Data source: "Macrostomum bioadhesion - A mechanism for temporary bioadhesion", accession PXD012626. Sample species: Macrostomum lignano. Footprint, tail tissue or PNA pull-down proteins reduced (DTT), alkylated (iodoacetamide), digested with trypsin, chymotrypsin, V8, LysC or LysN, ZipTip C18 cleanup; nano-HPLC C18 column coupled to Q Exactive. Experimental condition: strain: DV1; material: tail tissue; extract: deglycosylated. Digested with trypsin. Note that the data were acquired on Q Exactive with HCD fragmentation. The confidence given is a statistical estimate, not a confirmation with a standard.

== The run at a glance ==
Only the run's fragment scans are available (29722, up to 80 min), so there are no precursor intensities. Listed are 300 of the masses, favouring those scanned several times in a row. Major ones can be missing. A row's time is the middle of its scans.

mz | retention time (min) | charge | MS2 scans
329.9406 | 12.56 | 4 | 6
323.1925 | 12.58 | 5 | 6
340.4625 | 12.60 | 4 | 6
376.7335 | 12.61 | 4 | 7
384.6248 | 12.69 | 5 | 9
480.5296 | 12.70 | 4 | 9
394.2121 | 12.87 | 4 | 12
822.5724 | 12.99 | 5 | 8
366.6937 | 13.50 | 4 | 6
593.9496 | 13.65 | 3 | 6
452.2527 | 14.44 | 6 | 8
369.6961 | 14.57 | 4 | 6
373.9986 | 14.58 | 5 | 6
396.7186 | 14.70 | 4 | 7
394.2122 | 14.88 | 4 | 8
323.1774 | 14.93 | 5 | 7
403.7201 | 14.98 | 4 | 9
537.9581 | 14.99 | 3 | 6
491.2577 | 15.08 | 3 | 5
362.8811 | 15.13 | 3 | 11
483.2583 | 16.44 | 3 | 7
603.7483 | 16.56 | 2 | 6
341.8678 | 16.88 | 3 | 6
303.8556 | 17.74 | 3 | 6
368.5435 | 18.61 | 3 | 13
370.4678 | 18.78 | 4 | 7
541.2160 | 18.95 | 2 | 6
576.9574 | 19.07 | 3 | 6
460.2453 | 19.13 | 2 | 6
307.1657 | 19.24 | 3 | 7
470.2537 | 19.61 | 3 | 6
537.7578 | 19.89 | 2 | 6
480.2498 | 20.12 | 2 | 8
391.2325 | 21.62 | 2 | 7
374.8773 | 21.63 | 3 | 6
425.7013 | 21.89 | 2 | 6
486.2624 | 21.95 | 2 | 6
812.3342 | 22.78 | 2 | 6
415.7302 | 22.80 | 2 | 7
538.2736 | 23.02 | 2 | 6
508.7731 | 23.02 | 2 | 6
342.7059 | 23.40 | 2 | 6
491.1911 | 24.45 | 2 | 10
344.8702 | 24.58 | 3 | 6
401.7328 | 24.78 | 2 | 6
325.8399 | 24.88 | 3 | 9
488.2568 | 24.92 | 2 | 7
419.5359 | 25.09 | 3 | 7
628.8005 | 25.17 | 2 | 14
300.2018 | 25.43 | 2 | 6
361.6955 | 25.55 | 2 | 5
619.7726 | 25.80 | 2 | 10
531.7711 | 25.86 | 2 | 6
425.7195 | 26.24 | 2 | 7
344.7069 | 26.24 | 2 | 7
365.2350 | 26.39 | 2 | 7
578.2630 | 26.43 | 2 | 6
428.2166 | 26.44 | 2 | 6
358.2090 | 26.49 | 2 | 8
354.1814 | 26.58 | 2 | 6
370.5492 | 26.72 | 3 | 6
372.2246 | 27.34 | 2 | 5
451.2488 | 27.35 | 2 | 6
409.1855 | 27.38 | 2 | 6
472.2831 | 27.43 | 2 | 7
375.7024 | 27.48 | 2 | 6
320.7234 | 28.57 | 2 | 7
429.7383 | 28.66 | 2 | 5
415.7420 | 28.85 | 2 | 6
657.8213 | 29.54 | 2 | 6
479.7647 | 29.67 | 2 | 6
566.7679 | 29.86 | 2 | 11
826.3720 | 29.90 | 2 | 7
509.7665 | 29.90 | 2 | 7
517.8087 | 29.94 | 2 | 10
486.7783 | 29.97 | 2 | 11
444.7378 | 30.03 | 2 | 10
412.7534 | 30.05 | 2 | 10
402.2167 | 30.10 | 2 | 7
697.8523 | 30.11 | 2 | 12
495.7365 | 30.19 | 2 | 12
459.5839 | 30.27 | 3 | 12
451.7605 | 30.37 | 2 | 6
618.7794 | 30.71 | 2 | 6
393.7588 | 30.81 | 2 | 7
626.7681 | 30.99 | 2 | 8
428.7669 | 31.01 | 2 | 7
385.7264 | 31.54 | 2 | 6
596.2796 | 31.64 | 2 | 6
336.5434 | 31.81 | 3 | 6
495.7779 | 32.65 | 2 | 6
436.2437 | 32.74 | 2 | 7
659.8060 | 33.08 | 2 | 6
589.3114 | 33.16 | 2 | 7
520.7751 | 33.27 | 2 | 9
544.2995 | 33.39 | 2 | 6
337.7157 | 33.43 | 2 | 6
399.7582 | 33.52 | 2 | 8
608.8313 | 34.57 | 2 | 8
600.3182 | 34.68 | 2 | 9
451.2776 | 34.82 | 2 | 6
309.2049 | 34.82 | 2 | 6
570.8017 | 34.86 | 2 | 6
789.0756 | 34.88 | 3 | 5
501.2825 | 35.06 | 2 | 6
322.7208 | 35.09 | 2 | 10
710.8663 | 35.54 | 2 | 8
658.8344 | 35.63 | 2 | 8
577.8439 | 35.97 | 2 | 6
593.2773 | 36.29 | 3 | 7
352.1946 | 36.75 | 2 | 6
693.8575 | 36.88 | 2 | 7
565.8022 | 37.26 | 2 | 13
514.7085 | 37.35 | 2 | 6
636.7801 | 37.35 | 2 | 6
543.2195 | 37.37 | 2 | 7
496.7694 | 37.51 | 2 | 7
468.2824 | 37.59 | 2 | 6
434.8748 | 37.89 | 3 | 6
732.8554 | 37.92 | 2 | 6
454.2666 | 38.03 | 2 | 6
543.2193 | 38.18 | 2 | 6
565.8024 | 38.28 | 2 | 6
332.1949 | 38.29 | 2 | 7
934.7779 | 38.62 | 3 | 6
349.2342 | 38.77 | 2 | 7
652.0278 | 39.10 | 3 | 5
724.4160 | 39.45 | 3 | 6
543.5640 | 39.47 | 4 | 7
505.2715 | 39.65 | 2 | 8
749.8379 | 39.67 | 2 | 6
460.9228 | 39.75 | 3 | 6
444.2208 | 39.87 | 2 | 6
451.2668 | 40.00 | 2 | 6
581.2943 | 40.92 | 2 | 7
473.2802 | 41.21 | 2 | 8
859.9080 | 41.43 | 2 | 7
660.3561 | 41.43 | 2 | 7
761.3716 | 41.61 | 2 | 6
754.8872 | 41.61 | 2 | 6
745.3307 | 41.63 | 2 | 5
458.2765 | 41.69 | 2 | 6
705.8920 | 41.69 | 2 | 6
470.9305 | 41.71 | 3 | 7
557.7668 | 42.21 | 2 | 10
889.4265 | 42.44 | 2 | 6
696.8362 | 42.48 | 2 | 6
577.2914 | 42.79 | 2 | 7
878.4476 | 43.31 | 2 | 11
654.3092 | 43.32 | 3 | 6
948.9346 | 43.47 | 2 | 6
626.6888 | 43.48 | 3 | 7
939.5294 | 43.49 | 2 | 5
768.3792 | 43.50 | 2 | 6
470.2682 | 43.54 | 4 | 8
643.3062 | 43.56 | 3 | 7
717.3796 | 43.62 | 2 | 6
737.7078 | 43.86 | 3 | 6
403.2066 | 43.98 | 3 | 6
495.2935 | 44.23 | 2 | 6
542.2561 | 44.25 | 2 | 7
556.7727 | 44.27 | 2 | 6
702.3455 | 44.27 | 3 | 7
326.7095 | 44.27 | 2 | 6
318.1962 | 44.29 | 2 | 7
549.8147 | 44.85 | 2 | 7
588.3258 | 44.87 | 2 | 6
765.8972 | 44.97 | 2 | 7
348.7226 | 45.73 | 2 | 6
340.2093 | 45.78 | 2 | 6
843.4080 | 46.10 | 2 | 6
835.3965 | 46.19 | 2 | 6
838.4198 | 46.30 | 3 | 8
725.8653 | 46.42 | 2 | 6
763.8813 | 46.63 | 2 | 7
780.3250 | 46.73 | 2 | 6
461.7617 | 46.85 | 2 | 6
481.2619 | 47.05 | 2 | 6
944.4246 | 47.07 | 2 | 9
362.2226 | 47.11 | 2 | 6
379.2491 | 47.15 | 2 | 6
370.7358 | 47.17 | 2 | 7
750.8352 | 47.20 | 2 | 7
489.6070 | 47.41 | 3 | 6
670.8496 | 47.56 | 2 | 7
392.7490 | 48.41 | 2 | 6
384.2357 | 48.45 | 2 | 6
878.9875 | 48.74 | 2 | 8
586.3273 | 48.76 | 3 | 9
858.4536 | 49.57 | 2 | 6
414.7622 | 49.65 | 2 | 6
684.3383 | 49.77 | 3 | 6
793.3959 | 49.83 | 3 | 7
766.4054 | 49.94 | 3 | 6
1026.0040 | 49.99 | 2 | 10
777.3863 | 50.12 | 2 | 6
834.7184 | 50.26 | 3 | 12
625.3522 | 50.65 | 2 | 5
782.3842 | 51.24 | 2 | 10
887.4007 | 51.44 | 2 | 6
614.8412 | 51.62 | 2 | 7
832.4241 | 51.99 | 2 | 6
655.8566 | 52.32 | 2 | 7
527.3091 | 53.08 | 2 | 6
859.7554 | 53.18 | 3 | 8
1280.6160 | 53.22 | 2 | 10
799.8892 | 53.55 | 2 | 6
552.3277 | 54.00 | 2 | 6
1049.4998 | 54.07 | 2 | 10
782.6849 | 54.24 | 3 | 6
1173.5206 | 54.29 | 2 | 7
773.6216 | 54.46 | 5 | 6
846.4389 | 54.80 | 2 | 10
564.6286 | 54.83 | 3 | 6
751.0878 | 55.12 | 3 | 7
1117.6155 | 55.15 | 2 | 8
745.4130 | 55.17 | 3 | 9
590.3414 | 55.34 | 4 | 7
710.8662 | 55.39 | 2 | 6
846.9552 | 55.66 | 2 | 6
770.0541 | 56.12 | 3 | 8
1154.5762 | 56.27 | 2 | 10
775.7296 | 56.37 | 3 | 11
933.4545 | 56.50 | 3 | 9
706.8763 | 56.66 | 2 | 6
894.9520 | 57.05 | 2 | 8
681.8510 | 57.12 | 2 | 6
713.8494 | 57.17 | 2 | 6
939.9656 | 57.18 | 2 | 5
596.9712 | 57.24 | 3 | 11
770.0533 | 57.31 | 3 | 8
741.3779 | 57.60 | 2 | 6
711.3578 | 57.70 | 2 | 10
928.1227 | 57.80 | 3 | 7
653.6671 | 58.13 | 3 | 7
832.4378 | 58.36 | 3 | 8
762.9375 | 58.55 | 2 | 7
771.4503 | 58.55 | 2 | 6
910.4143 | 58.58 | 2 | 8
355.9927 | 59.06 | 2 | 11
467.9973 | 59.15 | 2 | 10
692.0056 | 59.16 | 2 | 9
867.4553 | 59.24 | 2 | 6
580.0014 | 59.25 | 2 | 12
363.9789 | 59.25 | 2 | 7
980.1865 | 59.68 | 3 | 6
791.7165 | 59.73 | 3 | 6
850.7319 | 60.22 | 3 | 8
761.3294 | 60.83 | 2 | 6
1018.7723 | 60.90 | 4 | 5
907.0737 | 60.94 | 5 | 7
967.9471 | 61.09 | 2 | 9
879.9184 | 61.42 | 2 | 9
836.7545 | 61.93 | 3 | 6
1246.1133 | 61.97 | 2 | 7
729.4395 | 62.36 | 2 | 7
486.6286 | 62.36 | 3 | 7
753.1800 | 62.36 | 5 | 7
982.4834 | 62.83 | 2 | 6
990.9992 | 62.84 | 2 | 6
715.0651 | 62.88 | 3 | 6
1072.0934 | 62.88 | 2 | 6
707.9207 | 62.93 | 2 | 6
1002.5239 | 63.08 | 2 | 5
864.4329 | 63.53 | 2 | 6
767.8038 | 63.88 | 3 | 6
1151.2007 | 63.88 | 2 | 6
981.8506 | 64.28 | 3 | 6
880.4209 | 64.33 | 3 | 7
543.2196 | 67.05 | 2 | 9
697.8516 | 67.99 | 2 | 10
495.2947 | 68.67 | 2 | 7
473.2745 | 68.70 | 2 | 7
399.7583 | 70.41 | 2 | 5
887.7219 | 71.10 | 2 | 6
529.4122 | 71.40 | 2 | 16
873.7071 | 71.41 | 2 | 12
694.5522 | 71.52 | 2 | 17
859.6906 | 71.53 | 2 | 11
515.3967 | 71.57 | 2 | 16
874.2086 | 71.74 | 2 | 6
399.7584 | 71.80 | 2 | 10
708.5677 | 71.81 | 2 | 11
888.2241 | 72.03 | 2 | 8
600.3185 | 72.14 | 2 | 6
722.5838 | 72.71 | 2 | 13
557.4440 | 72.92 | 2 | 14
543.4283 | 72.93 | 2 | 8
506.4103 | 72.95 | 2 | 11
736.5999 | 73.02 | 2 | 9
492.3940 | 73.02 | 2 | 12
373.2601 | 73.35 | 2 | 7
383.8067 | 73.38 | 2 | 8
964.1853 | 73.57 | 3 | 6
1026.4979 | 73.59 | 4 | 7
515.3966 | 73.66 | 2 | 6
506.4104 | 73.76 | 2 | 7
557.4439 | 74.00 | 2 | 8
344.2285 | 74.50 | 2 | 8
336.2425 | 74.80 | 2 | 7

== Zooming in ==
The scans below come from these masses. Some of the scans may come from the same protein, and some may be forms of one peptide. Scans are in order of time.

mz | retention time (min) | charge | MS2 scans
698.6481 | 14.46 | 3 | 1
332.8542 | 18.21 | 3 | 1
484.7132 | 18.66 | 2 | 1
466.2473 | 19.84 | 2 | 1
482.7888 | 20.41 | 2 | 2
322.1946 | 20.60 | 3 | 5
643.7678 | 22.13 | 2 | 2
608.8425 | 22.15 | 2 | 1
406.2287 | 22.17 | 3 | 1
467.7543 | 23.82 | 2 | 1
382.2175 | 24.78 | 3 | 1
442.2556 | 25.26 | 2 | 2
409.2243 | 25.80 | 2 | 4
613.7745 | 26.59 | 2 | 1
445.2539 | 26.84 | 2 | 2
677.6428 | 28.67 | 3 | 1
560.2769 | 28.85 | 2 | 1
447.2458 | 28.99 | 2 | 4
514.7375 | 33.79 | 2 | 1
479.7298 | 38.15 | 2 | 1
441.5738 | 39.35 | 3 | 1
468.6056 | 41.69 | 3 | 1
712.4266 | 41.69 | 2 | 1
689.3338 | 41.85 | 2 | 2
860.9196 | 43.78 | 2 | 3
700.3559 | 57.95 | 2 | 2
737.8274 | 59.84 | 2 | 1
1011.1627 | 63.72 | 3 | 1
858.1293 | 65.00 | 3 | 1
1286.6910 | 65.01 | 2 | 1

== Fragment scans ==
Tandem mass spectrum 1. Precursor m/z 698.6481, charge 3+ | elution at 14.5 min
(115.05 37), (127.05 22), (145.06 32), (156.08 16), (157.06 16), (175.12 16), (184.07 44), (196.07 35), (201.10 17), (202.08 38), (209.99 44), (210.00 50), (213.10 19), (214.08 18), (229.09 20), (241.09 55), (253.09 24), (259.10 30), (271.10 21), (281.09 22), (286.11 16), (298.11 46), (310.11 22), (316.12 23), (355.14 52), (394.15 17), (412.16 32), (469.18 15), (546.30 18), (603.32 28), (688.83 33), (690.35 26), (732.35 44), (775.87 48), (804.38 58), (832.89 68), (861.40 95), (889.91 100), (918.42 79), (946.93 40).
Ranking:
- GGGSGGGAGNFASFGSTAGSSTFR | more likely than not, 65%
Protein: FHA domain-containing protein (BOX15_Mlig013484g2, A0A267DP60), if the peptide is right
Fragment ions: 889.91 [y19++], 861.40 [y18++], 918.42 [y20++], 832.89 [y17++], 241.09 [b4-H2O], 355.14 [b6-H2O], 298.11 [b5-H2O], 184.07 [GGS-H2O internal], 202.08 [GGS internal], 115.05 [b2], 145.06 [GS internal], 412.16 [b7-H2O], 259.10 [b4], 316.12 [b5], 127.05 [GS-H2O internal], 175.12 [y1]

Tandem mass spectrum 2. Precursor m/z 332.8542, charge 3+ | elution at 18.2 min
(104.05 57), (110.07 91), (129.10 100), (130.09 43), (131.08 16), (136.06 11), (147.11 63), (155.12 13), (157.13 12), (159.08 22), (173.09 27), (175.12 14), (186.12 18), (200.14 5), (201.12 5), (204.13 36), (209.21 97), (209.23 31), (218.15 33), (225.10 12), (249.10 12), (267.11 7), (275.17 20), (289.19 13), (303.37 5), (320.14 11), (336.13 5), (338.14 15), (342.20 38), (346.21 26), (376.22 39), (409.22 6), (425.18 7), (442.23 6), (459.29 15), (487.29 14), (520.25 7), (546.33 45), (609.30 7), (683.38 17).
Ranking:
- IAEHSLAAGK | almost certain, 99%
Protein: Adenosine kinase (BOX15_Mlig025701g3, A0A267H4P7)
Fragment ions: 129.10 [y1-H2O], 110.07 [Imm-H], 147.11 [y1], 546.33 [y6], 130.09 [y1-NH3], 342.20 [y7++], 204.13 [y2], 346.21 [y4], 275.17 [y3], 186.12 [y2-H2O], 683.38 [y7], 459.29 [y5], 338.14 [AEH internal], 225.10 [HS internal], 249.10 [EH-H2O internal], 157.13 [a2], 320.14 [AEH-H2O internal], 425.18 [AEHS internal], 267.11 [EH internal], 520.25 [b5-H2O], 442.23 [y9++], 409.22 [HSLA internal], 201.12 [SL internal]

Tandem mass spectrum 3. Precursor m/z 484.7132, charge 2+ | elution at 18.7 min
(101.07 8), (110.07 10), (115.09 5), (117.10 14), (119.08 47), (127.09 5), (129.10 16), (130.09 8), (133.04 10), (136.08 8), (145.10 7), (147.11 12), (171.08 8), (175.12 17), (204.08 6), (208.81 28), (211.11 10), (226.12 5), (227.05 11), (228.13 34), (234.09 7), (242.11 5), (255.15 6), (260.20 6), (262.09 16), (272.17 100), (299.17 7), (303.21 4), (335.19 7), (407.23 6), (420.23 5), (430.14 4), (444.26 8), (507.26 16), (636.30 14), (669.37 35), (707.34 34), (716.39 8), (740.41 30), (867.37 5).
Ranking:
- TC[Carbamidomethyl]AESC[Carbamidomethyl]LK | almost certain, 99%
Protein: WSC domain-containing protein (BOX15_Mlig001771g1, A0A267GHV5)
Fragment ions: 707.34 [y6], 129.10 [y1-H2O], 507.26 [y4], 262.09 [b2], 636.30 [y5], 147.11 [y1], 133.04 [Imm-C(cam)], 130.09 [y1-NH3], 234.09 [a2], 260.20 [y2], 420.23 [y3], 867.37 [y7]
Apparently also in the isolation window: VQAPQTAPR (2+), giving 175.12 [y1], 228.13 [b2], 272.17 [y2], 299.17 [b3], 444.26 [y4], 669.37 [y6], 740.41 [y7]

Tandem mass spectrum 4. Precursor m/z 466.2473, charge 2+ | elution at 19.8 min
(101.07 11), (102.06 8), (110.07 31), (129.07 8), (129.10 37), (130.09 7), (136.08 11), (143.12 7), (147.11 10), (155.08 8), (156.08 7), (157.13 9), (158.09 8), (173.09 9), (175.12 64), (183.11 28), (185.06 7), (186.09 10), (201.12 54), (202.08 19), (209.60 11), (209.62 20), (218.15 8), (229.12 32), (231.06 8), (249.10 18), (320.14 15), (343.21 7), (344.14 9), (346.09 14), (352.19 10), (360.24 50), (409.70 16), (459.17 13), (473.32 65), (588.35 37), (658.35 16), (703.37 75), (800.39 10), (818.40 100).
Ranking:
- LDDDIGKR | almost certain, 99%
Protein: Adenosine kinase (BOX15_Mlig025701g3, A0A267H4P7)
Fragment ions: 818.40 [y7], 703.37 [y6], 473.32 [y4], 175.12 [y1], 201.12 [a2], 360.24 [y3], 588.35 [y5], 229.12 [b2], 409.70 [y7++], 346.09 [DDD internal], 459.17 [b4], 352.19 [y6++], 800.39 [y7-H2O], 344.14 [b3], 231.06 [DD internal], 158.09 [y1-NH3], 343.21 [y3-NH3]

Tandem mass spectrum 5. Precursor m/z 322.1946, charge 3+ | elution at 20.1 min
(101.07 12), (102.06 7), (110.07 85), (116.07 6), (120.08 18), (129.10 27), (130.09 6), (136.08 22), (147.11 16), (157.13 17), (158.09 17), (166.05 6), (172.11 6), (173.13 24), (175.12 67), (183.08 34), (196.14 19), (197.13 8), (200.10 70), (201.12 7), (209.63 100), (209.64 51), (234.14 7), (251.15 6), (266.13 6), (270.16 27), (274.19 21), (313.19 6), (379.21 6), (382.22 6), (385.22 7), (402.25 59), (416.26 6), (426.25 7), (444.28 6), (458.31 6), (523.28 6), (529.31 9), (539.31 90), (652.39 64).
Ranking:
- LAQIHQVR | almost certain, 99%
Protein: Uncharacterized protein (BOX15_Mlig014543g2, A0A267E4I6)
Fragment ions: 539.31 [y4], 110.07 [Imm-H], 200.10 [AQ internal], 175.12 [y1], 652.39 [y5], 402.25 [y3], 270.16 [y4++], 274.19 [y2], 158.09 [y1-NH3], 157.13 [a2], 101.07 [Imm-Q], 426.25 [y7++], 385.22 [y3-NH3], 251.15 [IH internal], 172.11 [AQ-CO internal], 266.13 [HQ internal], 382.22 [y6-NH3++], 379.21 [QIH internal], 313.19 [b3]

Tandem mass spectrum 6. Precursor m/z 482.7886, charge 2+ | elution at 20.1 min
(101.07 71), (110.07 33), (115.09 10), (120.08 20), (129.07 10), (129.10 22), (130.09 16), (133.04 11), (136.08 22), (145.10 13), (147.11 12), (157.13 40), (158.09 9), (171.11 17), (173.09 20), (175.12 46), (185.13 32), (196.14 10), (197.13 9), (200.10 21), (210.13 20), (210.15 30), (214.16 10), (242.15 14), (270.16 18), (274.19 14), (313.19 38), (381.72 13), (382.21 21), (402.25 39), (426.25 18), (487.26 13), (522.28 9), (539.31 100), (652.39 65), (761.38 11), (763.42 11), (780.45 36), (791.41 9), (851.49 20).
The same neutral mass as scan 5, in a different charge state and at about the same time. Recurring here: that scan's b3, y1, y2, y3, y4, y4++, y5 and y7++.
Ranking:
- LAQIHQVR | almost certain, 99%
Protein: Uncharacterized protein (BOX15_Mlig014543g2, A0A267E4I6)
Fragment ions: 539.31 [y4], 101.07 [Imm-Q], 652.39 [y5], 175.12 [y1], 157.13 [a2], 402.25 [y3], 313.19 [b3], 780.45 [y6], 110.07 [Imm-H], 185.13 [b2], 200.10 [AQ internal], 382.21 [y6-NH3++], 851.49 [y7], 426.25 [y7++], 270.16 [y4++], 274.19 [y2], 242.15 [QI internal], 763.42 [y6-NH3], 214.16 [QI-CO internal], 158.09 [y1-NH3], 522.28 [y4-NH3]

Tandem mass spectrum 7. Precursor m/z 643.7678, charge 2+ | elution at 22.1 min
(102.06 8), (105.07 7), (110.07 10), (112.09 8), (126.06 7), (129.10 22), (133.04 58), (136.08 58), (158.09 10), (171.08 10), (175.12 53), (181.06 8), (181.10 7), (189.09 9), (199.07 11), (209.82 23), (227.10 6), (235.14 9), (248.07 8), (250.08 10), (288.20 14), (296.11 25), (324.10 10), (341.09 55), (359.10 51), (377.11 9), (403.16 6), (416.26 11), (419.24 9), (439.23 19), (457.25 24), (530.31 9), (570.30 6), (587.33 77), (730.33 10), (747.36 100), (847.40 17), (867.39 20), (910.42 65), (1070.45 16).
Ranking:
- ESC[Carbamidomethyl]YC[Carbamidomethyl]GNQIR | almost certain, 99%
Protein: WSC domain-containing protein (BOX15_Mlig001771g1, A0A267GHV5)
Fragment ions: 747.36 [y6], 587.33 [y5], 910.42 [y7], 133.04 [Imm-C(cam)], 136.08 [Imm-Y], 175.12 [y1], 359.10 [b3-H2O], 296.11 [C[Carbamidomethyl]Y-CO internal], 1070.45 [y8], 288.20 [y2], 199.07 [b2-H2O], 416.26 [y3], 324.10 [C[Carbamidomethyl]Y internal], 730.33 [y6-NH3], 158.09 [y1-NH3], 377.11 [b3], 189.09 [a2], 530.31 [y4], 102.06 [a1], 112.09 [Imm-R-NH3], 248.07 [SC[Carbamidomethyl] internal], 570.30 [y5-NH3]

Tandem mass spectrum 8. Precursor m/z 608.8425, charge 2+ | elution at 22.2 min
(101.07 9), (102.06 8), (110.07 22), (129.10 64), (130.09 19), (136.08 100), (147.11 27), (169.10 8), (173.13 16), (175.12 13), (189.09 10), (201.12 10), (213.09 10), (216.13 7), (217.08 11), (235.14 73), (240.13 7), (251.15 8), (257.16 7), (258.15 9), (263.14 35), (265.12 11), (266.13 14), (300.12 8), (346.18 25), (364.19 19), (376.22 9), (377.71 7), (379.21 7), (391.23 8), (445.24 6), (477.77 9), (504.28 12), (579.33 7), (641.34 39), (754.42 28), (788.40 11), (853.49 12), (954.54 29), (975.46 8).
Ranking:
- VYTVIHQTQK | highly likely, 90%
Protein: Uncharacterized protein (BOX15_Mlig014543g2, A0A267E4I6)
Fragment ions: 136.08 [Imm-Y], 235.14 [a2], 129.10 [y1-H2O], 641.34 [y5], 263.14 [b2], 954.54 [y8], 754.42 [y6], 147.11 [y1], 346.18 [b3-H2O], 110.07 [Imm-H], 130.09 [y1-NH3], 364.19 [b3], 173.13 [TV-CO internal], 266.13 [HQ internal], 853.49 [y7], 504.28 [y4], 265.12 [YT internal], 201.12 [TV internal], 376.22 [y3], 258.15 [y2-NH3], 101.07 [Imm-Q], 477.77 [y8++], 251.15 [IH internal], 377.71 [y6++], 379.21 [IHQ internal], 257.16 [y2-H2O], 445.24 [b4-H2O]

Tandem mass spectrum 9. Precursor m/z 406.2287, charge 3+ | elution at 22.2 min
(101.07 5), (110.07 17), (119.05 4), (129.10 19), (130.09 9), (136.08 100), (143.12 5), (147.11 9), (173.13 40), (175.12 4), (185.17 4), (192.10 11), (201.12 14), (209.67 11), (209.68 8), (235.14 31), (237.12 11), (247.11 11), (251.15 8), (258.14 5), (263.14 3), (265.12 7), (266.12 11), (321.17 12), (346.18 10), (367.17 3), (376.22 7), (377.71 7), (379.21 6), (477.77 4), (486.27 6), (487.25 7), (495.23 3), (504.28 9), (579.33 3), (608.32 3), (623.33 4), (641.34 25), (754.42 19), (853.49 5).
Same neutral mass as scan 8, at another charge and at about the same time. The peaks in common include that scan's y1, y3, y4, y5, y6, y6++, y7 and y8++.
Ranking:
- VYTVIHQTQK | almost certain, 99%
Protein: Uncharacterized protein (BOX15_Mlig014543g2, A0A267E4I6)
Fragment ions: 136.08 [Imm-Y], 173.13 [TV-CO internal], 235.14 [a2], 641.34 [y5], 129.10 [y1-H2O], 754.42 [y6], 110.07 [Imm-H], 201.12 [TV internal], 321.17 [y5++], 266.12 [HQ internal], 247.11 [YT-H2O internal], 237.12 [YT-CO internal], 346.18 [b3-H2O], 504.28 [y4], 147.11 [y1], 130.09 [y1-NH3], 251.15 [IH internal], 377.71 [y6++], 487.25 [y4-NH3], 265.12 [YT internal], 376.22 [y3], 379.21 [IHQ internal], 486.27 [y4-H2O], 853.49 [y7], 101.07 [Imm-Q], 258.14 [y2-NH3], 623.33 [y5-H2O], 477.77 [y8++], 263.14 [b2], 367.17 [HQT internal], 495.23 [HQTQ internal]

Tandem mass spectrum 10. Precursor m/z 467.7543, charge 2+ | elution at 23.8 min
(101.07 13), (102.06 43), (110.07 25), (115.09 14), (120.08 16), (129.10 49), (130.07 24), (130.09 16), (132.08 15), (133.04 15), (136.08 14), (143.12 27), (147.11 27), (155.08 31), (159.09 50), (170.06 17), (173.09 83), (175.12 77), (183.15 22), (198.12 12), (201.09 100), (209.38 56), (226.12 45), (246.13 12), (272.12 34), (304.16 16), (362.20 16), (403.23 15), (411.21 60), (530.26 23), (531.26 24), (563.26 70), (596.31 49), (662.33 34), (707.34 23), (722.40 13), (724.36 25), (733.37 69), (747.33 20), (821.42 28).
Ranking:
- IPQSFSQK | almost certain, 99%
Protein: Uncharacterized protein (BOX15_Mlig030465g1, A0A267EJ58)
Fragment ions: 411.21 [y7++], 129.10 [y1-H2O], 596.31 [y5], 821.42 [y7], 147.11 [y1], 724.36 [y6], 707.34 [y6-NH3], 183.15 [a2], 120.08 [Imm-F], 130.09 [y1-NH3], 362.20 [y3], 101.07 [Imm-Q]

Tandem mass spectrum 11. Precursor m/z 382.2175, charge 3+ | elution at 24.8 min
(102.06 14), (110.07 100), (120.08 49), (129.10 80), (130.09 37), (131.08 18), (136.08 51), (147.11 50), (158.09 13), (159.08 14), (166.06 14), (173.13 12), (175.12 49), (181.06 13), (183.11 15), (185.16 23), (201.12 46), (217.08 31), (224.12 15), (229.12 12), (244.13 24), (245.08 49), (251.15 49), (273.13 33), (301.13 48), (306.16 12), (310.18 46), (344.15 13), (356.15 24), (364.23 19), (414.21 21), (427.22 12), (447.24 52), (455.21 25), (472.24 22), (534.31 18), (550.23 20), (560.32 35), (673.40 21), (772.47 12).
Ranking:
- KDEVILHYK | almost certain, 99%
Protein: WSC domain-containing protein (BOX15_Mlig001771g1, A0A267GHV5)
Fragment ions: 110.07 [Imm-H], 129.10 [y1-H2O], 447.24 [y3], 136.08 [Imm-Y], 147.11 [y1], 251.15 [LH internal], 245.08 [DE internal], 301.13 [HY internal], 310.18 [y2], 201.12 [EV-CO internal], 130.09 [y1-NH3], 560.32 [y4], 273.13 [HY-CO internal], 217.08 [DE-CO internal], 455.21 [b4-NH3], 244.13 [b2], 356.15 [b3-NH3], 472.24 [b4], 414.21 [LHY internal], 673.40 [y5], 364.23 [ILH internal], 224.12 [y3++], 102.06 [Imm-E], 344.15 [DEV internal], 772.47 [y6], 229.12 [EV internal]

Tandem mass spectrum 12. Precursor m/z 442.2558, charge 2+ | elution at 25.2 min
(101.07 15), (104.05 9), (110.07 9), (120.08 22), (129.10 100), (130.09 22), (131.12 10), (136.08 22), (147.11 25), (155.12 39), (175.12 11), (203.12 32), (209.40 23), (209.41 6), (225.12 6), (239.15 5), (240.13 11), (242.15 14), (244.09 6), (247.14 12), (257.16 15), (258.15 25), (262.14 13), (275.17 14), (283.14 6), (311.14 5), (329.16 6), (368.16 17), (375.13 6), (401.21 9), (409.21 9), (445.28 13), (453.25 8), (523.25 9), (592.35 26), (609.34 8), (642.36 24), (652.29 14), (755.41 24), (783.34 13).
Ranking:
- KYFGIQK | almost certain, 99%
Protein: WSC domain-containing protein (BOX15_Mlig001771g1, A0A267GHV5)
Fragment ions: 129.10 [y1-H2O], 592.35 [y5], 147.11 [y1], 258.15 [y2-NH3], 755.41 [y6], 136.08 [Imm-Y], 130.09 [y1-NH3], 120.08 [Imm-F], 368.16 [YFG internal], 101.07 [Imm-Q], 257.16 [y2-H2O], 275.17 [y2], 445.28 [y4], 609.34 [b5]

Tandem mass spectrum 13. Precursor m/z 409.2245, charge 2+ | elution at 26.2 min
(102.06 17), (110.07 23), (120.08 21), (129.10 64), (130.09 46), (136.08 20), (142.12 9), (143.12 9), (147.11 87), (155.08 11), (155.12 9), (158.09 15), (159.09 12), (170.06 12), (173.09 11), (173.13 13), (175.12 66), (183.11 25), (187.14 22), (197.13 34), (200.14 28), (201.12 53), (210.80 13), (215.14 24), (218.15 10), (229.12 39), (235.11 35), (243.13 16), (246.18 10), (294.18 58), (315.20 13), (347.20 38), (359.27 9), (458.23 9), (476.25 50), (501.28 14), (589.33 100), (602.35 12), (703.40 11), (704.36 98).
Ranking:
- IDIETAR | highly likely, 95%
Protein: Uncharacterized protein (BOX15_Mlig030465g1, A0A267EJ58)
Fragment ions: 589.33 [y5], 704.36 [y6], 175.12 [y1], 201.12 [a2], 476.25 [y4], 229.12 [b2], 347.20 [y3], 215.14 [IE-CO internal], 102.06 [Imm-E], 243.13 [IE internal], 158.09 [y1-NH3], 173.09 [TA internal], 155.08 [TA-H2O internal], 458.23 [y4-H2O]

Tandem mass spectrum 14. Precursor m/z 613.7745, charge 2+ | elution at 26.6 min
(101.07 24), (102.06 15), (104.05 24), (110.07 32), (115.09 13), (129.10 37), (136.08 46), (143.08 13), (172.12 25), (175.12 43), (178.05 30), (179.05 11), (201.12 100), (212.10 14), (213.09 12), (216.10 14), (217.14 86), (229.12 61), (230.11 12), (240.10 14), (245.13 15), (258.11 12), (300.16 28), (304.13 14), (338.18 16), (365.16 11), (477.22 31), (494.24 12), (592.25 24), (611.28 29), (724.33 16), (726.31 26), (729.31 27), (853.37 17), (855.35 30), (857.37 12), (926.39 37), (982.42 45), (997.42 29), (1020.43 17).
Ranking:
- MIEETETSMR | highly likely, 95%
Protein: F-actin-capping protein subunit beta (BOX15_Mlig016949g1, A0A267G7W9)
Fragment ions: 217.14 [a2], 982.42 [y8], 175.12 [y1], 104.05 [Imm-M], 853.37 [y7], 724.33 [y6], 245.13 [b2], 102.06 [Imm-E], 494.24 [y4]
Apparently also in the isolation window: DLAAEDSGEYR (2+), giving 229.12 [b2], 300.16 [b3], 338.18 [y2], 611.28 [y5], 726.31 [y6], 855.35 [y7], 926.39 [y8], 997.42 [y9]

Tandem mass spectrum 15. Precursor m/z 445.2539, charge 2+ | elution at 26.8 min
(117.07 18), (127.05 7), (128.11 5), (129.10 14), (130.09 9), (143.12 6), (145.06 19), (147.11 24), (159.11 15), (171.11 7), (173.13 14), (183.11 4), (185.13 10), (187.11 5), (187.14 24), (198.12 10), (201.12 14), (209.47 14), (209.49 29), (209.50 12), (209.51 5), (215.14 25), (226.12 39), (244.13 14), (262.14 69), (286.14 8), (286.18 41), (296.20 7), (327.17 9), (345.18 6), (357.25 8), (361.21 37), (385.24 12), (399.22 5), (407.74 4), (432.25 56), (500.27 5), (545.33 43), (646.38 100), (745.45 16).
Ranking:
- TVSGAIVDK | almost certain, 99%
Protein: Hydroxylysine kinase (A0A1I8GHX0)
Fragment ions: 262.14 [y2], 545.33 [y5], 361.21 [y3], 147.11 [y1], 129.10 [y1-H2O], 201.12 [b2], 173.13 [a2], 244.13 [y2-H2O], 130.09 [y1-NH3], 327.17 [b4-H2O], 345.18 [b4], 399.22 [AIVD internal], 183.11 [b2-H2O]

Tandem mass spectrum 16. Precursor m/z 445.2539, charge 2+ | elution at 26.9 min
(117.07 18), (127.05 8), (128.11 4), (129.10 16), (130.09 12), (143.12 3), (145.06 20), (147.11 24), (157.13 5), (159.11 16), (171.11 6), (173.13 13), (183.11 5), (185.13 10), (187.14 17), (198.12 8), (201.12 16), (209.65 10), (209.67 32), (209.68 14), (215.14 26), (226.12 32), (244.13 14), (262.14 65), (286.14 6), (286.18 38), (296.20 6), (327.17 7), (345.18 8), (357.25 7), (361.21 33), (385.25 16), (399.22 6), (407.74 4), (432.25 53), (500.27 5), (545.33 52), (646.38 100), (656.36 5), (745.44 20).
The same precursor as scan 15 and at about the same time. Recurring here: scan 15's b2, b4, y1, y2, y3 and y5.
Ranking:
- TVSGAIVDK | almost certain, 98%
Protein: Hydroxylysine kinase (A0A1I8GHX0)
Fragment ions: 262.14 [y2], 545.33 [y5], 361.21 [y3], 147.11 [y1], 129.10 [y1-H2O], 201.12 [b2], 244.13 [y2-H2O], 173.13 [a2], 130.09 [y1-NH3], 345.18 [b4], 327.17 [b4-H2O], 399.22 [AIVD internal], 183.11 [b2-H2O]

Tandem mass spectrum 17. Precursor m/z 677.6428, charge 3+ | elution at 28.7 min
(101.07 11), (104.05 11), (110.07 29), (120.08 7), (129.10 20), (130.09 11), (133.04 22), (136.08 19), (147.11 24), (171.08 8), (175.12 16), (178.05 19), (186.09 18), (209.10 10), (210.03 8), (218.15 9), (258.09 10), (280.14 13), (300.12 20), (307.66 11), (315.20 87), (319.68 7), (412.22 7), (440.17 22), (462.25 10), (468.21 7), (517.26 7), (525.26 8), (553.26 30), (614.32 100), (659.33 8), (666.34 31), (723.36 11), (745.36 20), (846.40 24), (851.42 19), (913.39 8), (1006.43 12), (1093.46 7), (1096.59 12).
Ranking:
- AAHC[Carbamidomethyl]IIGQSSC[Carbamidomethyl]TMPSDPAK | almost certain, 99%
Protein: Adenosine kinase (BOX15_Mlig025701g3, A0A267H4P7)
Fragment ions: 614.32 [y6], 315.20 [y3], 666.34 [b6], 553.26 [b5], 110.07 [Imm-H], 147.11 [y1], 846.40 [y8], 440.17 [b4], 133.04 [Imm-C(cam)], 745.36 [y7], 129.10 [y1-H2O], 300.12 [PSD internal], 851.42 [b8], 186.09 [GQ internal], 280.14 [b3], 1006.43 [y9], 307.66 [y6++], 104.05 [Imm-M], 130.09 [y1-NH3], 101.07 [Imm-Q], 723.36 [b7], 209.10 [AH internal], 218.15 [y2], 525.26 [a5], 468.21 [PSDPA internal], 1093.46 [y10], 517.26 [y5], 412.22 [y4-H2O]

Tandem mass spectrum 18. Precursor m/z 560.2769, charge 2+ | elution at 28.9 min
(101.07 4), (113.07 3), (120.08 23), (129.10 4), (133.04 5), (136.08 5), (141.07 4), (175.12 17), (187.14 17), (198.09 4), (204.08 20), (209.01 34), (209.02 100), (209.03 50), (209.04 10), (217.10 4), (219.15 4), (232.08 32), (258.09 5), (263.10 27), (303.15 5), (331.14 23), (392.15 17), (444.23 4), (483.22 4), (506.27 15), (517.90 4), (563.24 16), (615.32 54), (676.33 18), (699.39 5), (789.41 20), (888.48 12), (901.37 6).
Ranking:
- C[Carbamidomethyl]AVLISGEDR | highly likely, 90%
Protein: Adenosine kinase (BOX15_Mlig025701g3, A0A267H4P7)
Fragment ions: 232.08 [b2], 331.14 [b3], 204.08 [a2], 789.41 [y7], 676.33 [y6], 175.12 [y1], 563.24 [y5], 888.48 [y8], 133.04 [a1], 303.15 [a3], 444.23 [b4]

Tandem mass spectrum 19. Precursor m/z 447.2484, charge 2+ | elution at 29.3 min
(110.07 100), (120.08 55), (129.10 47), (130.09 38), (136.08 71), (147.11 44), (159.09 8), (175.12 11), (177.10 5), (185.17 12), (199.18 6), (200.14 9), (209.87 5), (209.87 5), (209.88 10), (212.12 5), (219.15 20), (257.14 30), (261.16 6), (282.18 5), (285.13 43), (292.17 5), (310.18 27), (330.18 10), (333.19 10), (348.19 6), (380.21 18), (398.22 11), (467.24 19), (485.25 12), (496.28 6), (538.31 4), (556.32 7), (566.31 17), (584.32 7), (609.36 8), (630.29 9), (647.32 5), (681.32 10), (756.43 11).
Ranking:
- HFLSVYK | almost certain, 99%
Protein: WSC domain-containing protein (BOX15_Mlig001771g1, A0A267GHV5)
Fragment ions: 110.07 [Imm-H], 136.08 [Imm-Y], 120.08 [Imm-F], 129.10 [y1-H2O], 147.11 [y1], 285.13 [b2], 130.09 [y1-NH3], 257.14 [a2], 310.18 [y2], 467.24 [b4-H2O], 380.21 [b3-H2O], 566.31 [b5-H2O], 485.25 [b4], 398.22 [b3], 756.43 [y6], 330.18 [FLS-H2O internal], 609.36 [y5], 556.32 [a5], 584.32 [b5], 348.19 [FLS internal], 261.16 [FL internal], 496.28 [y4], 292.17 [y2-H2O]

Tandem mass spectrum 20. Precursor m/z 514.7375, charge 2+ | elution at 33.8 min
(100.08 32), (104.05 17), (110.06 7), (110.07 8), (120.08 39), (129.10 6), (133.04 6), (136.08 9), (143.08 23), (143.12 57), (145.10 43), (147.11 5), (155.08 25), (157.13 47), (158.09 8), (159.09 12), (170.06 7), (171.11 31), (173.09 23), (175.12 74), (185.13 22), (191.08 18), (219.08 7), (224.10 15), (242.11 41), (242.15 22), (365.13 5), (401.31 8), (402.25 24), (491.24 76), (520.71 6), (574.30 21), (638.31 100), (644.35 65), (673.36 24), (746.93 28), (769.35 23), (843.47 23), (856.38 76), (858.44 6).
Ranking:
- ATSMFGC[Carbamidomethyl]VR | highly likely, 95%
Protein: Adenosine kinase (BOX15_Mlig025701g3, A0A267H4P7)
Fragment ions: 638.31 [y5], 491.24 [y4], 856.38 [y7], 175.12 [y1], 145.10 [a2], 242.11 [b3-H2O], 120.08 [Imm-F], 155.08 [b2-H2O], 173.09 [b2], 769.35 [y6], 191.08 [SM-CO internal], 104.05 [Imm-M], 158.09 [y1-NH3], 219.08 [SM internal], 133.04 [Imm-C(cam)], 365.13 [FGC[Carbamidomethyl] internal]

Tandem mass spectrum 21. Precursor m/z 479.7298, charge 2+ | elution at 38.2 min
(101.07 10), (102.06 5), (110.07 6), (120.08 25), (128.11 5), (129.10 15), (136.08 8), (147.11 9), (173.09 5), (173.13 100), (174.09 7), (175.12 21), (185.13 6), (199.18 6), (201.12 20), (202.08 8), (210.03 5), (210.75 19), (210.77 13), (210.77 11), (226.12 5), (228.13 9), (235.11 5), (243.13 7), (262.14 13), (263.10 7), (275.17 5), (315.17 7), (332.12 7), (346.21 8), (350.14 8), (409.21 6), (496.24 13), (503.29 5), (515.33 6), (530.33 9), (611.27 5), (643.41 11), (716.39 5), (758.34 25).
Ranking:
- TVFDSFDK | almost certain, 99%
Protein: Uncharacterized protein (BOX15_Mlig032719g1, A0A267DR83)
Fragment ions: 173.13 [a2], 120.08 [Imm-F], 758.34 [y6], 201.12 [b2], 129.10 [y1-H2O], 262.14 [y2], 496.24 [y4], 147.11 [y1], 350.14 [FDS internal], 332.12 [FDS-H2O internal], 263.10 [FD internal], 409.21 [y3], 611.27 [y5], 235.11 [SF internal]
Apparently also in the isolation window: NSIIALAAGK (2+), giving 202.08 [b2], 275.17 [y3], 315.17 [b3], 346.21 [y4], 530.33 [y6], 643.41 [y7]

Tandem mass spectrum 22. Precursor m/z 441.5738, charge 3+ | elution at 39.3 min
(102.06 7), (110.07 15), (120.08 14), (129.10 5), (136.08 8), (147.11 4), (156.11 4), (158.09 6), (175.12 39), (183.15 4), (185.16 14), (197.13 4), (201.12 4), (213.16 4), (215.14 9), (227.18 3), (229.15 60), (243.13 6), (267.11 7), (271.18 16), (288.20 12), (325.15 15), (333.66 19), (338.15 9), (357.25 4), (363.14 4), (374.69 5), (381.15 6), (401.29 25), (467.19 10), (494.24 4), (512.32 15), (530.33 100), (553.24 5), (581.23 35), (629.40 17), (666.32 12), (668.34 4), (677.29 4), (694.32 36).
Ranking:
- AEHENLVEILR | almost certain, 99%
Protein: Uncharacterized protein (BOX15_Mlig030465g1, A0A267EJ58)
Fragment ions: 530.33 [y4], 175.12 [y1], 694.32 [b6], 581.23 [b5], 401.29 [y3], 629.40 [y5], 271.18 [y2-NH3], 512.32 [y4-H2O], 110.07 [Imm-H], 185.16 [LV-CO internal], 666.32 [a6], 288.20 [y2], 467.19 [b4], 215.14 [EI-CO internal], 338.15 [b3], 102.06 [Imm-E], 267.11 [EH internal], 381.15 [HEN internal], 158.09 [y1-NH3], 243.13 [EI internal], 553.24 [a5], 494.24 [HENL internal], 363.14 [HEN-H2O internal], 677.29 [b6-NH3], 213.16 [LV internal], 227.18 [IL internal]

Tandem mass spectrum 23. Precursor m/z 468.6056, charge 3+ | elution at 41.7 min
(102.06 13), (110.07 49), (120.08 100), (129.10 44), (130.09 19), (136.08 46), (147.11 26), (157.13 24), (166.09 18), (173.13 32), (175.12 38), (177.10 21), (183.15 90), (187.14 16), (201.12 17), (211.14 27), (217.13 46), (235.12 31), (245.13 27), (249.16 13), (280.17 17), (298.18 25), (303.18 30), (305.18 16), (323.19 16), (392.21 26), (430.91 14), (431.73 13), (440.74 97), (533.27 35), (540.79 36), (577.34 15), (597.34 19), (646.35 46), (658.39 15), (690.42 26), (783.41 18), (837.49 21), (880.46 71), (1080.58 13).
Ranking:
- IPISLPHLTEQR | almost certain, 99%
Protein: Uncharacterized protein (BOX15_Mlig030465g1, A0A267EJ58)
Fragment ions: 440.74 [y7++], 183.15 [a2], 880.46 [y7], 110.07 [Imm-H], 646.35 [y5], 175.12 [y1], 540.79 [y9++], 533.27 [y4], 173.13 [IS-CO internal], 235.12 [PH internal], 303.18 [y2], 211.14 [b2], 392.21 [y6++], 298.18 [PIS internal], 597.34 [y10++], 783.41 [y6], 280.17 [PIS-H2O internal], 201.12 [IS internal], 430.91 [y11+++], 431.73 [y7-H2O++], 1080.58 [y9], 102.06 [Imm-E]

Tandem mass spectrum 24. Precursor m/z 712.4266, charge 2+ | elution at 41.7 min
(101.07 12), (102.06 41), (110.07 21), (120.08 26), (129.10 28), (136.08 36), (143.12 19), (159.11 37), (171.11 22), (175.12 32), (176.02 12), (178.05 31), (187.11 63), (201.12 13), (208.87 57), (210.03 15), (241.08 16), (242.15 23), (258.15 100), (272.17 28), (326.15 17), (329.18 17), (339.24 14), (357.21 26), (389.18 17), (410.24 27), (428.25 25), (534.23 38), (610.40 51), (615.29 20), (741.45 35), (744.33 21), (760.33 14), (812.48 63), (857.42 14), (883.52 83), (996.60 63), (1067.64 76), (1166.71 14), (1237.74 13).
Ranking:
- SVAVALAAMPLKPR | almost certain, 99%
Protein: Adenosine kinase (BOX15_Mlig025701g3, A0A267H4P7)
Fragment ions: 258.15 [b3], 883.52 [y8], 1067.64 [y10], 996.60 [y9], 187.11 [b2], 812.48 [y7], 610.40 [y5], 159.11 [a2], 741.45 [y6], 175.12 [y1], 272.17 [y2], 410.24 [b5-H2O], 357.21 [b4], 428.25 [b5], 242.15 [AVA internal], 171.11 [VA internal], 143.12 [VA-CO internal], 339.24 [PLK internal], 1166.71 [y11], 1237.74 [y12]

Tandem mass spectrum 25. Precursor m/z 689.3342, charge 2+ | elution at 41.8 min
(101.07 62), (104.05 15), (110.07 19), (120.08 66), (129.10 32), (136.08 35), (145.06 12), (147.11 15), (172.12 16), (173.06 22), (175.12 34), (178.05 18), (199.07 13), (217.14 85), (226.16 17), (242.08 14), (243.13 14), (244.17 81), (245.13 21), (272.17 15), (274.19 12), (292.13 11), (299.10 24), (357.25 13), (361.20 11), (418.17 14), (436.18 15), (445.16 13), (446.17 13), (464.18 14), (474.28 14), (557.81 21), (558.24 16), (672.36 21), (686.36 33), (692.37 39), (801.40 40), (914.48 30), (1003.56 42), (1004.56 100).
Ranking:
- DGSGFIEADELPK | almost certain, 99%
Protein: Uncharacterized protein (BOX15_Mlig032719g1, A0A267DR83)
Fragment ions: 244.17 [y2], 120.08 [Imm-F], 801.40 [y7], 129.10 [y1-H2O], 914.48 [y8], 299.10 [b4-H2O], 173.06 [b2], 672.36 [y6], 226.16 [y2-H2O], 436.18 [a5], 147.11 [y1], 242.08 [b3-H2O], 464.18 [b5], 357.25 [y3], 446.17 [b5-H2O], 445.16 [EADE internal], 145.06 [a2], 292.13 [SGF internal]

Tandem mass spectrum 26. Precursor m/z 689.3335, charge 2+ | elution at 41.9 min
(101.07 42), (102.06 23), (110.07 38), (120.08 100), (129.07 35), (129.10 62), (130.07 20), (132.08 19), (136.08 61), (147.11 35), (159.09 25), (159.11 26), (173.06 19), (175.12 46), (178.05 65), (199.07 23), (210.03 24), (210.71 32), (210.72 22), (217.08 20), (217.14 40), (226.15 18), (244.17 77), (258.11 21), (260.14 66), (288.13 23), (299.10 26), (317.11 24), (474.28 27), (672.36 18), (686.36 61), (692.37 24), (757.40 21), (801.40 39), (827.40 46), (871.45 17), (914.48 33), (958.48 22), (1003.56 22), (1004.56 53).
The same precursor as scan 25 and at about the same time. Shared peaks include that scan's b2, y1, y2, y6, y7 and y8.
Ranking:
- DGSGFIEADELPK | almost certain, 99%
Protein: Uncharacterized protein (BOX15_Mlig032719g1, A0A267DR83)
Fragment ions: 120.08 [Imm-F], 244.17 [y2], 129.10 [y1-H2O], 801.40 [y7], 147.11 [y1], 914.48 [y8], 299.10 [b4-H2O], 317.11 [b4], 102.06 [Imm-E], 173.06 [b2], 226.15 [y2-H2O], 672.36 [y6]

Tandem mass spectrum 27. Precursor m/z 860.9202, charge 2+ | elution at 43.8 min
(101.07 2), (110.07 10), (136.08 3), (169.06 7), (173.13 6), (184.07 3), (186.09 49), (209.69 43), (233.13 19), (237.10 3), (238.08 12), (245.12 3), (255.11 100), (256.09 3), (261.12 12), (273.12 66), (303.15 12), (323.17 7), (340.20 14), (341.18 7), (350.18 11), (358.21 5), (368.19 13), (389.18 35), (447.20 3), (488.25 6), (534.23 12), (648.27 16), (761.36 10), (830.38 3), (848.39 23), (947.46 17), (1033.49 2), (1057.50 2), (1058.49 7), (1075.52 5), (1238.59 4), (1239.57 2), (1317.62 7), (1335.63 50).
Ranking: no peptide assigned

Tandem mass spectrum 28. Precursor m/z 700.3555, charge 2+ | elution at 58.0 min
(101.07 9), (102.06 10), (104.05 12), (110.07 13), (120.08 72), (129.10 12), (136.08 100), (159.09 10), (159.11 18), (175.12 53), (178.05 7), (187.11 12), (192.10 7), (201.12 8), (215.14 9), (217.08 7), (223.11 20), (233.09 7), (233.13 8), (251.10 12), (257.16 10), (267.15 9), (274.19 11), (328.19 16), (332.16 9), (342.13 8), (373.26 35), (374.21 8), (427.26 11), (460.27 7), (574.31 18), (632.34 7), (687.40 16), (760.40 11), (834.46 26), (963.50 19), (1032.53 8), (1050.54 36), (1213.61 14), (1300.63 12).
Ranking:
- VSYSEFLNWVR | almost certain, 99%
Protein: Uncharacterized protein (BOX15_Mlig032719g1, A0A267DR83)
Fragment ions: 136.08 [Imm-Y], 120.08 [Imm-F], 175.12 [y1], 1050.54 [y8], 834.46 [y6], 223.11 [SY-CO internal], 963.50 [y7], 574.31 [y4], 159.11 [a2], 687.40 [y5], 1213.61 [y9], 251.10 [SY internal], 187.11 [b2], 1300.63 [y10], 274.19 [y2], 102.06 [Imm-E], 159.09 [Imm-W], 257.16 [y2-NH3], 332.16 [b3-H2O], 1032.53 [y8-H2O], 460.27 [y3], 233.09 [SY-H2O internal], 217.08 [SE internal]

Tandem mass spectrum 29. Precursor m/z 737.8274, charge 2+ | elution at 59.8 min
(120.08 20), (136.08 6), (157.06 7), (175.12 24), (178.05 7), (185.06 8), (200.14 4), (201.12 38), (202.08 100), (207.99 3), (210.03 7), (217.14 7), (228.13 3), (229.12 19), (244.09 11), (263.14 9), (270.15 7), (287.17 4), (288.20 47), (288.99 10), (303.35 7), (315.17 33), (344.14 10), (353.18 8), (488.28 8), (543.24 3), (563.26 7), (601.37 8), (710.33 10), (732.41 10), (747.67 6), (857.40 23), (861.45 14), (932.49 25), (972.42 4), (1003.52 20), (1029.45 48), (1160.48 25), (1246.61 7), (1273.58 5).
Ranking:
- SNLMGDFFC[Carbamidomethyl]DLR | almost certain, 99%
Protein: WSC domain-containing protein (BOX15_Mlig001771g1, A0A267GHV5)
Fragment ions: 202.08 [b2], 1029.45 [y8], 288.20 [y2], 201.12 [DL-CO internal], 315.17 [b3], 1160.48 [y9], 175.12 [y1], 857.40 [y6], 120.08 [Imm-F], 229.12 [DL internal], 710.33 [y5], 185.06 [b2-NH3], 563.26 [y4], 1273.58 [y10], 287.17 [a3], 200.14 [NL-CO internal], 972.42 [y7], 228.13 [NL internal]

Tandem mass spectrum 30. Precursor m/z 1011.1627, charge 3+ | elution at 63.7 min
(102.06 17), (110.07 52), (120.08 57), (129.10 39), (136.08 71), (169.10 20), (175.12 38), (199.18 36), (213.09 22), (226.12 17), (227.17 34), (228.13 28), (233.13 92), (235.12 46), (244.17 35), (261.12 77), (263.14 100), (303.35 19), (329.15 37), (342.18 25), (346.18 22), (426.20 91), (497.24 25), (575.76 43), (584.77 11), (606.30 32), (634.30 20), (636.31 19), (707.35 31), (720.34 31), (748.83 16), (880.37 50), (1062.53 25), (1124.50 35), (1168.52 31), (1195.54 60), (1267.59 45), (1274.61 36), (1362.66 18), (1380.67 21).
Ranking:
- HPTSPFVDDTAVIINNIALMC[Carbamidomethyl]NPYGNR via the M+2 peak | highly likely, 90%
Protein: Uncharacterized protein (BOX15_Mlig030465g1, A0A267EJ58)
Fragment ions: 233.13 [PY-CO internal], 261.12 [PY internal], 136.08 [Imm-Y], 1195.54 [y10], 120.08 [Imm-F], 110.07 [Imm-H], 880.37 [y7], 235.12 [b2], 1267.59 [b12], 575.76 [b11-H2O++], 175.12 [y1], 199.18 [II-CO internal], 1124.50 [y9], 227.17 [II internal], 606.30 [y5], 720.34 [y6], 1168.52 [b11], 228.13 [IN internal], 342.18 [INN internal], 346.18 [y3], 1380.67 [b13], 634.30 [b12++], 1362.66 [b13-H2O], 584.77 [b11++]

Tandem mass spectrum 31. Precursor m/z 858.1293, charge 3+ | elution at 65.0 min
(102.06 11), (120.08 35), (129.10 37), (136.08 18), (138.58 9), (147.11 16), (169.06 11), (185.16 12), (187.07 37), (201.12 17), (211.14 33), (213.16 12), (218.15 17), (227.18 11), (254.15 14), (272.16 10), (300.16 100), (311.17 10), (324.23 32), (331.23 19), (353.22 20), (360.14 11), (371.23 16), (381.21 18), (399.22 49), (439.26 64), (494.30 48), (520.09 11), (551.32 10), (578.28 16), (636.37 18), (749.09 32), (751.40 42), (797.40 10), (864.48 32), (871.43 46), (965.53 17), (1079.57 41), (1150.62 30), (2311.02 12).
Ranking:
- EGLVLGMGNPLLDLANTIDAAYLAK | almost certain, 99%
Protein: Adenosine kinase (BOX15_Mlig025701g3, A0A267H4P7)
Fragment ions: 300.16 [b3], 439.26 [PLLD internal], 399.22 [b4], 494.30 [y4], 871.43 [b9], 751.40 [y7], 1079.57 [y10], 129.10 [y1-H2O], 187.07 [b2], 211.14 [PL internal], 864.48 [y8], 324.23 [PLL internal], 1150.62 [y11], 331.23 [y3], 136.08 [Imm-Y], 381.21 [b4-H2O], 636.37 [y6], 218.15 [y2], 201.12 [y2-NH3], 965.53 [y9], 147.11 [y1], 371.23 [a4], 213.16 [LV internal], 185.16 [LV-CO internal], 169.06 [b2-H2O], 360.14 [GMGN internal], 227.18 [LL internal], 102.06 [a1], 551.32 [b6-H2O], 272.16 [a3]

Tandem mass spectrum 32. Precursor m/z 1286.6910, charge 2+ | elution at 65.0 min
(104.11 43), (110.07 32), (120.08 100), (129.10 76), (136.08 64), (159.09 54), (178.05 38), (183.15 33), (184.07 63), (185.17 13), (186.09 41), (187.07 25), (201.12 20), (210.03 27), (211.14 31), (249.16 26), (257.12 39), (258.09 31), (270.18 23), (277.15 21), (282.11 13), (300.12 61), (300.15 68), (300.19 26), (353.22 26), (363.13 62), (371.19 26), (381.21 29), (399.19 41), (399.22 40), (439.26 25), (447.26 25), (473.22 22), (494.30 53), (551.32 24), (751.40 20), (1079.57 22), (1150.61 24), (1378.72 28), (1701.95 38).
The same neutral mass as scan 31, at another charge and at about the same time. Recurring here: scan 31's b2, b3, b4, y4, y7, y10 and y11.
Ranking:
- EGLVLGMGNPLLDLANTIDAAYLAK | highly likely, 90%
Protein: Adenosine kinase (BOX15_Mlig025701g3, A0A267H4P7)
Fragment ions: 129.10 [y1-H2O], 300.15 [b3], 136.08 [Imm-Y], 494.30 [y4], 399.22 [b4], 1701.95 [y16], 381.21 [b4-H2O], 1378.72 [y13], 371.19 [IDAA internal], 439.26 [PLLD internal], 187.07 [b2], 551.32 [b6-H2O], 1150.61 [y11], 270.18 [GLV internal], 1079.57 [y10], 201.12 [y2-NH3], 751.40 [y7]

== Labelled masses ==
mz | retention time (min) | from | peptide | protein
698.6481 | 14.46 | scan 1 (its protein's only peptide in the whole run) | GGGSGGGAGNFASFGSTAGSSTFR (uncertain) | FHA domain-containing protein (A0A267DP60), if the peptide is right (rests on one peptide)
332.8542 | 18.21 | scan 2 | IAEHSLAAGK | Adenosine kinase (A0A267H4P7)
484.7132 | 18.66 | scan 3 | TC[Carbamidomethyl]AESC[Carbamidomethyl]LK | WSC domain-containing protein (A0A267GHV5)
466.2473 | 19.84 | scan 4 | LDDDIGKR | Adenosine kinase (A0A267H4P7)
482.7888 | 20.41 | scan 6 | LAQIHQVR | Uncharacterized protein (A0A267E4I6)
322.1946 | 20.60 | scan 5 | LAQIHQVR | Uncharacterized protein (A0A267E4I6)
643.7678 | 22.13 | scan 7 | ESC[Carbamidomethyl]YC[Carbamidomethyl]GNQIR | WSC domain-containing protein (A0A267GHV5)
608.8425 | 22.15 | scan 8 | VYTVIHQTQK | Uncharacterized protein (A0A267E4I6)
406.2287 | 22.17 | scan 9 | VYTVIHQTQK | Uncharacterized protein (A0A267E4I6)
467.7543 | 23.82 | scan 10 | IPQSFSQK | Uncharacterized protein (A0A267EJ58)
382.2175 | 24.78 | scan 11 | KDEVILHYK | WSC domain-containing protein (A0A267GHV5)
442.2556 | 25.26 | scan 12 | KYFGIQK | WSC domain-containing protein (A0A267GHV5)
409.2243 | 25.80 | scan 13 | IDIETAR | Uncharacterized protein (A0A267EJ58)
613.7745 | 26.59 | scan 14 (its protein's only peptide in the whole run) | MIEETETSMR | F-actin-capping protein subunit beta (A0A267G7W9) (rests on one peptide)
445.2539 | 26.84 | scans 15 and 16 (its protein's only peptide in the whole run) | TVSGAIVDK | Hydroxylysine kinase (A0A1I8GHX0) (rests on one peptide)
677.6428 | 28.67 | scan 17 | AAHC[Carbamidomethyl]IIGQSSC[Carbamidomethyl]TMPSDPAK | Adenosine kinase (A0A267H4P7)
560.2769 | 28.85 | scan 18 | C[Carbamidomethyl]AVLISGEDR | Adenosine kinase (A0A267H4P7)
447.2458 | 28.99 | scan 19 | HFLSVYK | WSC domain-containing protein (A0A267GHV5)
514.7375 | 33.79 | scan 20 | ATSMFGC[Carbamidomethyl]VR | Adenosine kinase (A0A267H4P7)
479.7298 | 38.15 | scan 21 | TVFDSFDK | Uncharacterized protein (A0A267DR83)
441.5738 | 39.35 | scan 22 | AEHENLVEILR | Uncharacterized protein (A0A267EJ58)
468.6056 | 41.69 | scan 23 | IPISLPHLTEQR | Uncharacterized protein (A0A267EJ58)
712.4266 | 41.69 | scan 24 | SVAVALAAMPLKPR | Adenosine kinase (A0A267H4P7)
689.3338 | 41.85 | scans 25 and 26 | DGSGFIEADELPK | Uncharacterized protein (A0A267DR83)
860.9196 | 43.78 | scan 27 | unassigned | -
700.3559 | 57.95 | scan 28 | VSYSEFLNWVR | Uncharacterized protein (A0A267DR83)
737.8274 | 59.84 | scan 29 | SNLMGDFFC[Carbamidomethyl]DLR | WSC domain-containing protein (A0A267GHV5)
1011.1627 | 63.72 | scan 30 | HPTSPFVDDTAVIINNIALMC[Carbamidomethyl]NPYGNR via the M+2 peak | Uncharacterized protein (A0A267EJ58)
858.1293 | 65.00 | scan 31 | EGLVLGMGNPLLDLANTIDAAYLAK | Adenosine kinase (A0A267H4P7)
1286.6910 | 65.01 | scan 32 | EGLVLGMGNPLLDLANTIDAAYLAK | Adenosine kinase (A0A267H4P7)

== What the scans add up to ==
- Scans 2, 4, 17, 18, 20, 24, 31 and 32: 7 peptides of Adenosine kinase (BOX15_Mlig025701g3, A0A267H4P7). These scans cover residues 14-38, 90-106, 132-141, 190-199, 252-265 and 343-361 of its 365 residues.
- Scans 3, 7, 11, 12, 19 and 29: 6 peptides of WSC domain-containing protein (BOX15_Mlig001771g1, A0A267GHV5). These scans cover residues 67-95, 108-114, 135-143 and 155-162 of its 223 residues.
- Scans 5, 6, 8 and 9: 2 peptides of Uncharacterized protein (BOX15_Mlig014543g2, A0A267E4I6). These scans cover residues 46-53 and 59-68 of its 126 residues.
- Scans 10, 13, 22, 23 and 30: 5 peptides of Uncharacterized protein (BOX15_Mlig030465g1, A0A267EJ58). These scans cover residues 13-20, 24-41, 56-82 and 244-255 of its 281 residues.
- Scans 21, 25, 26 and 28: 3 peptides of Uncharacterized protein (BOX15_Mlig032719g1, A0A267DR83). These scans cover residues 81-101 and 132-142 of its 146 residues.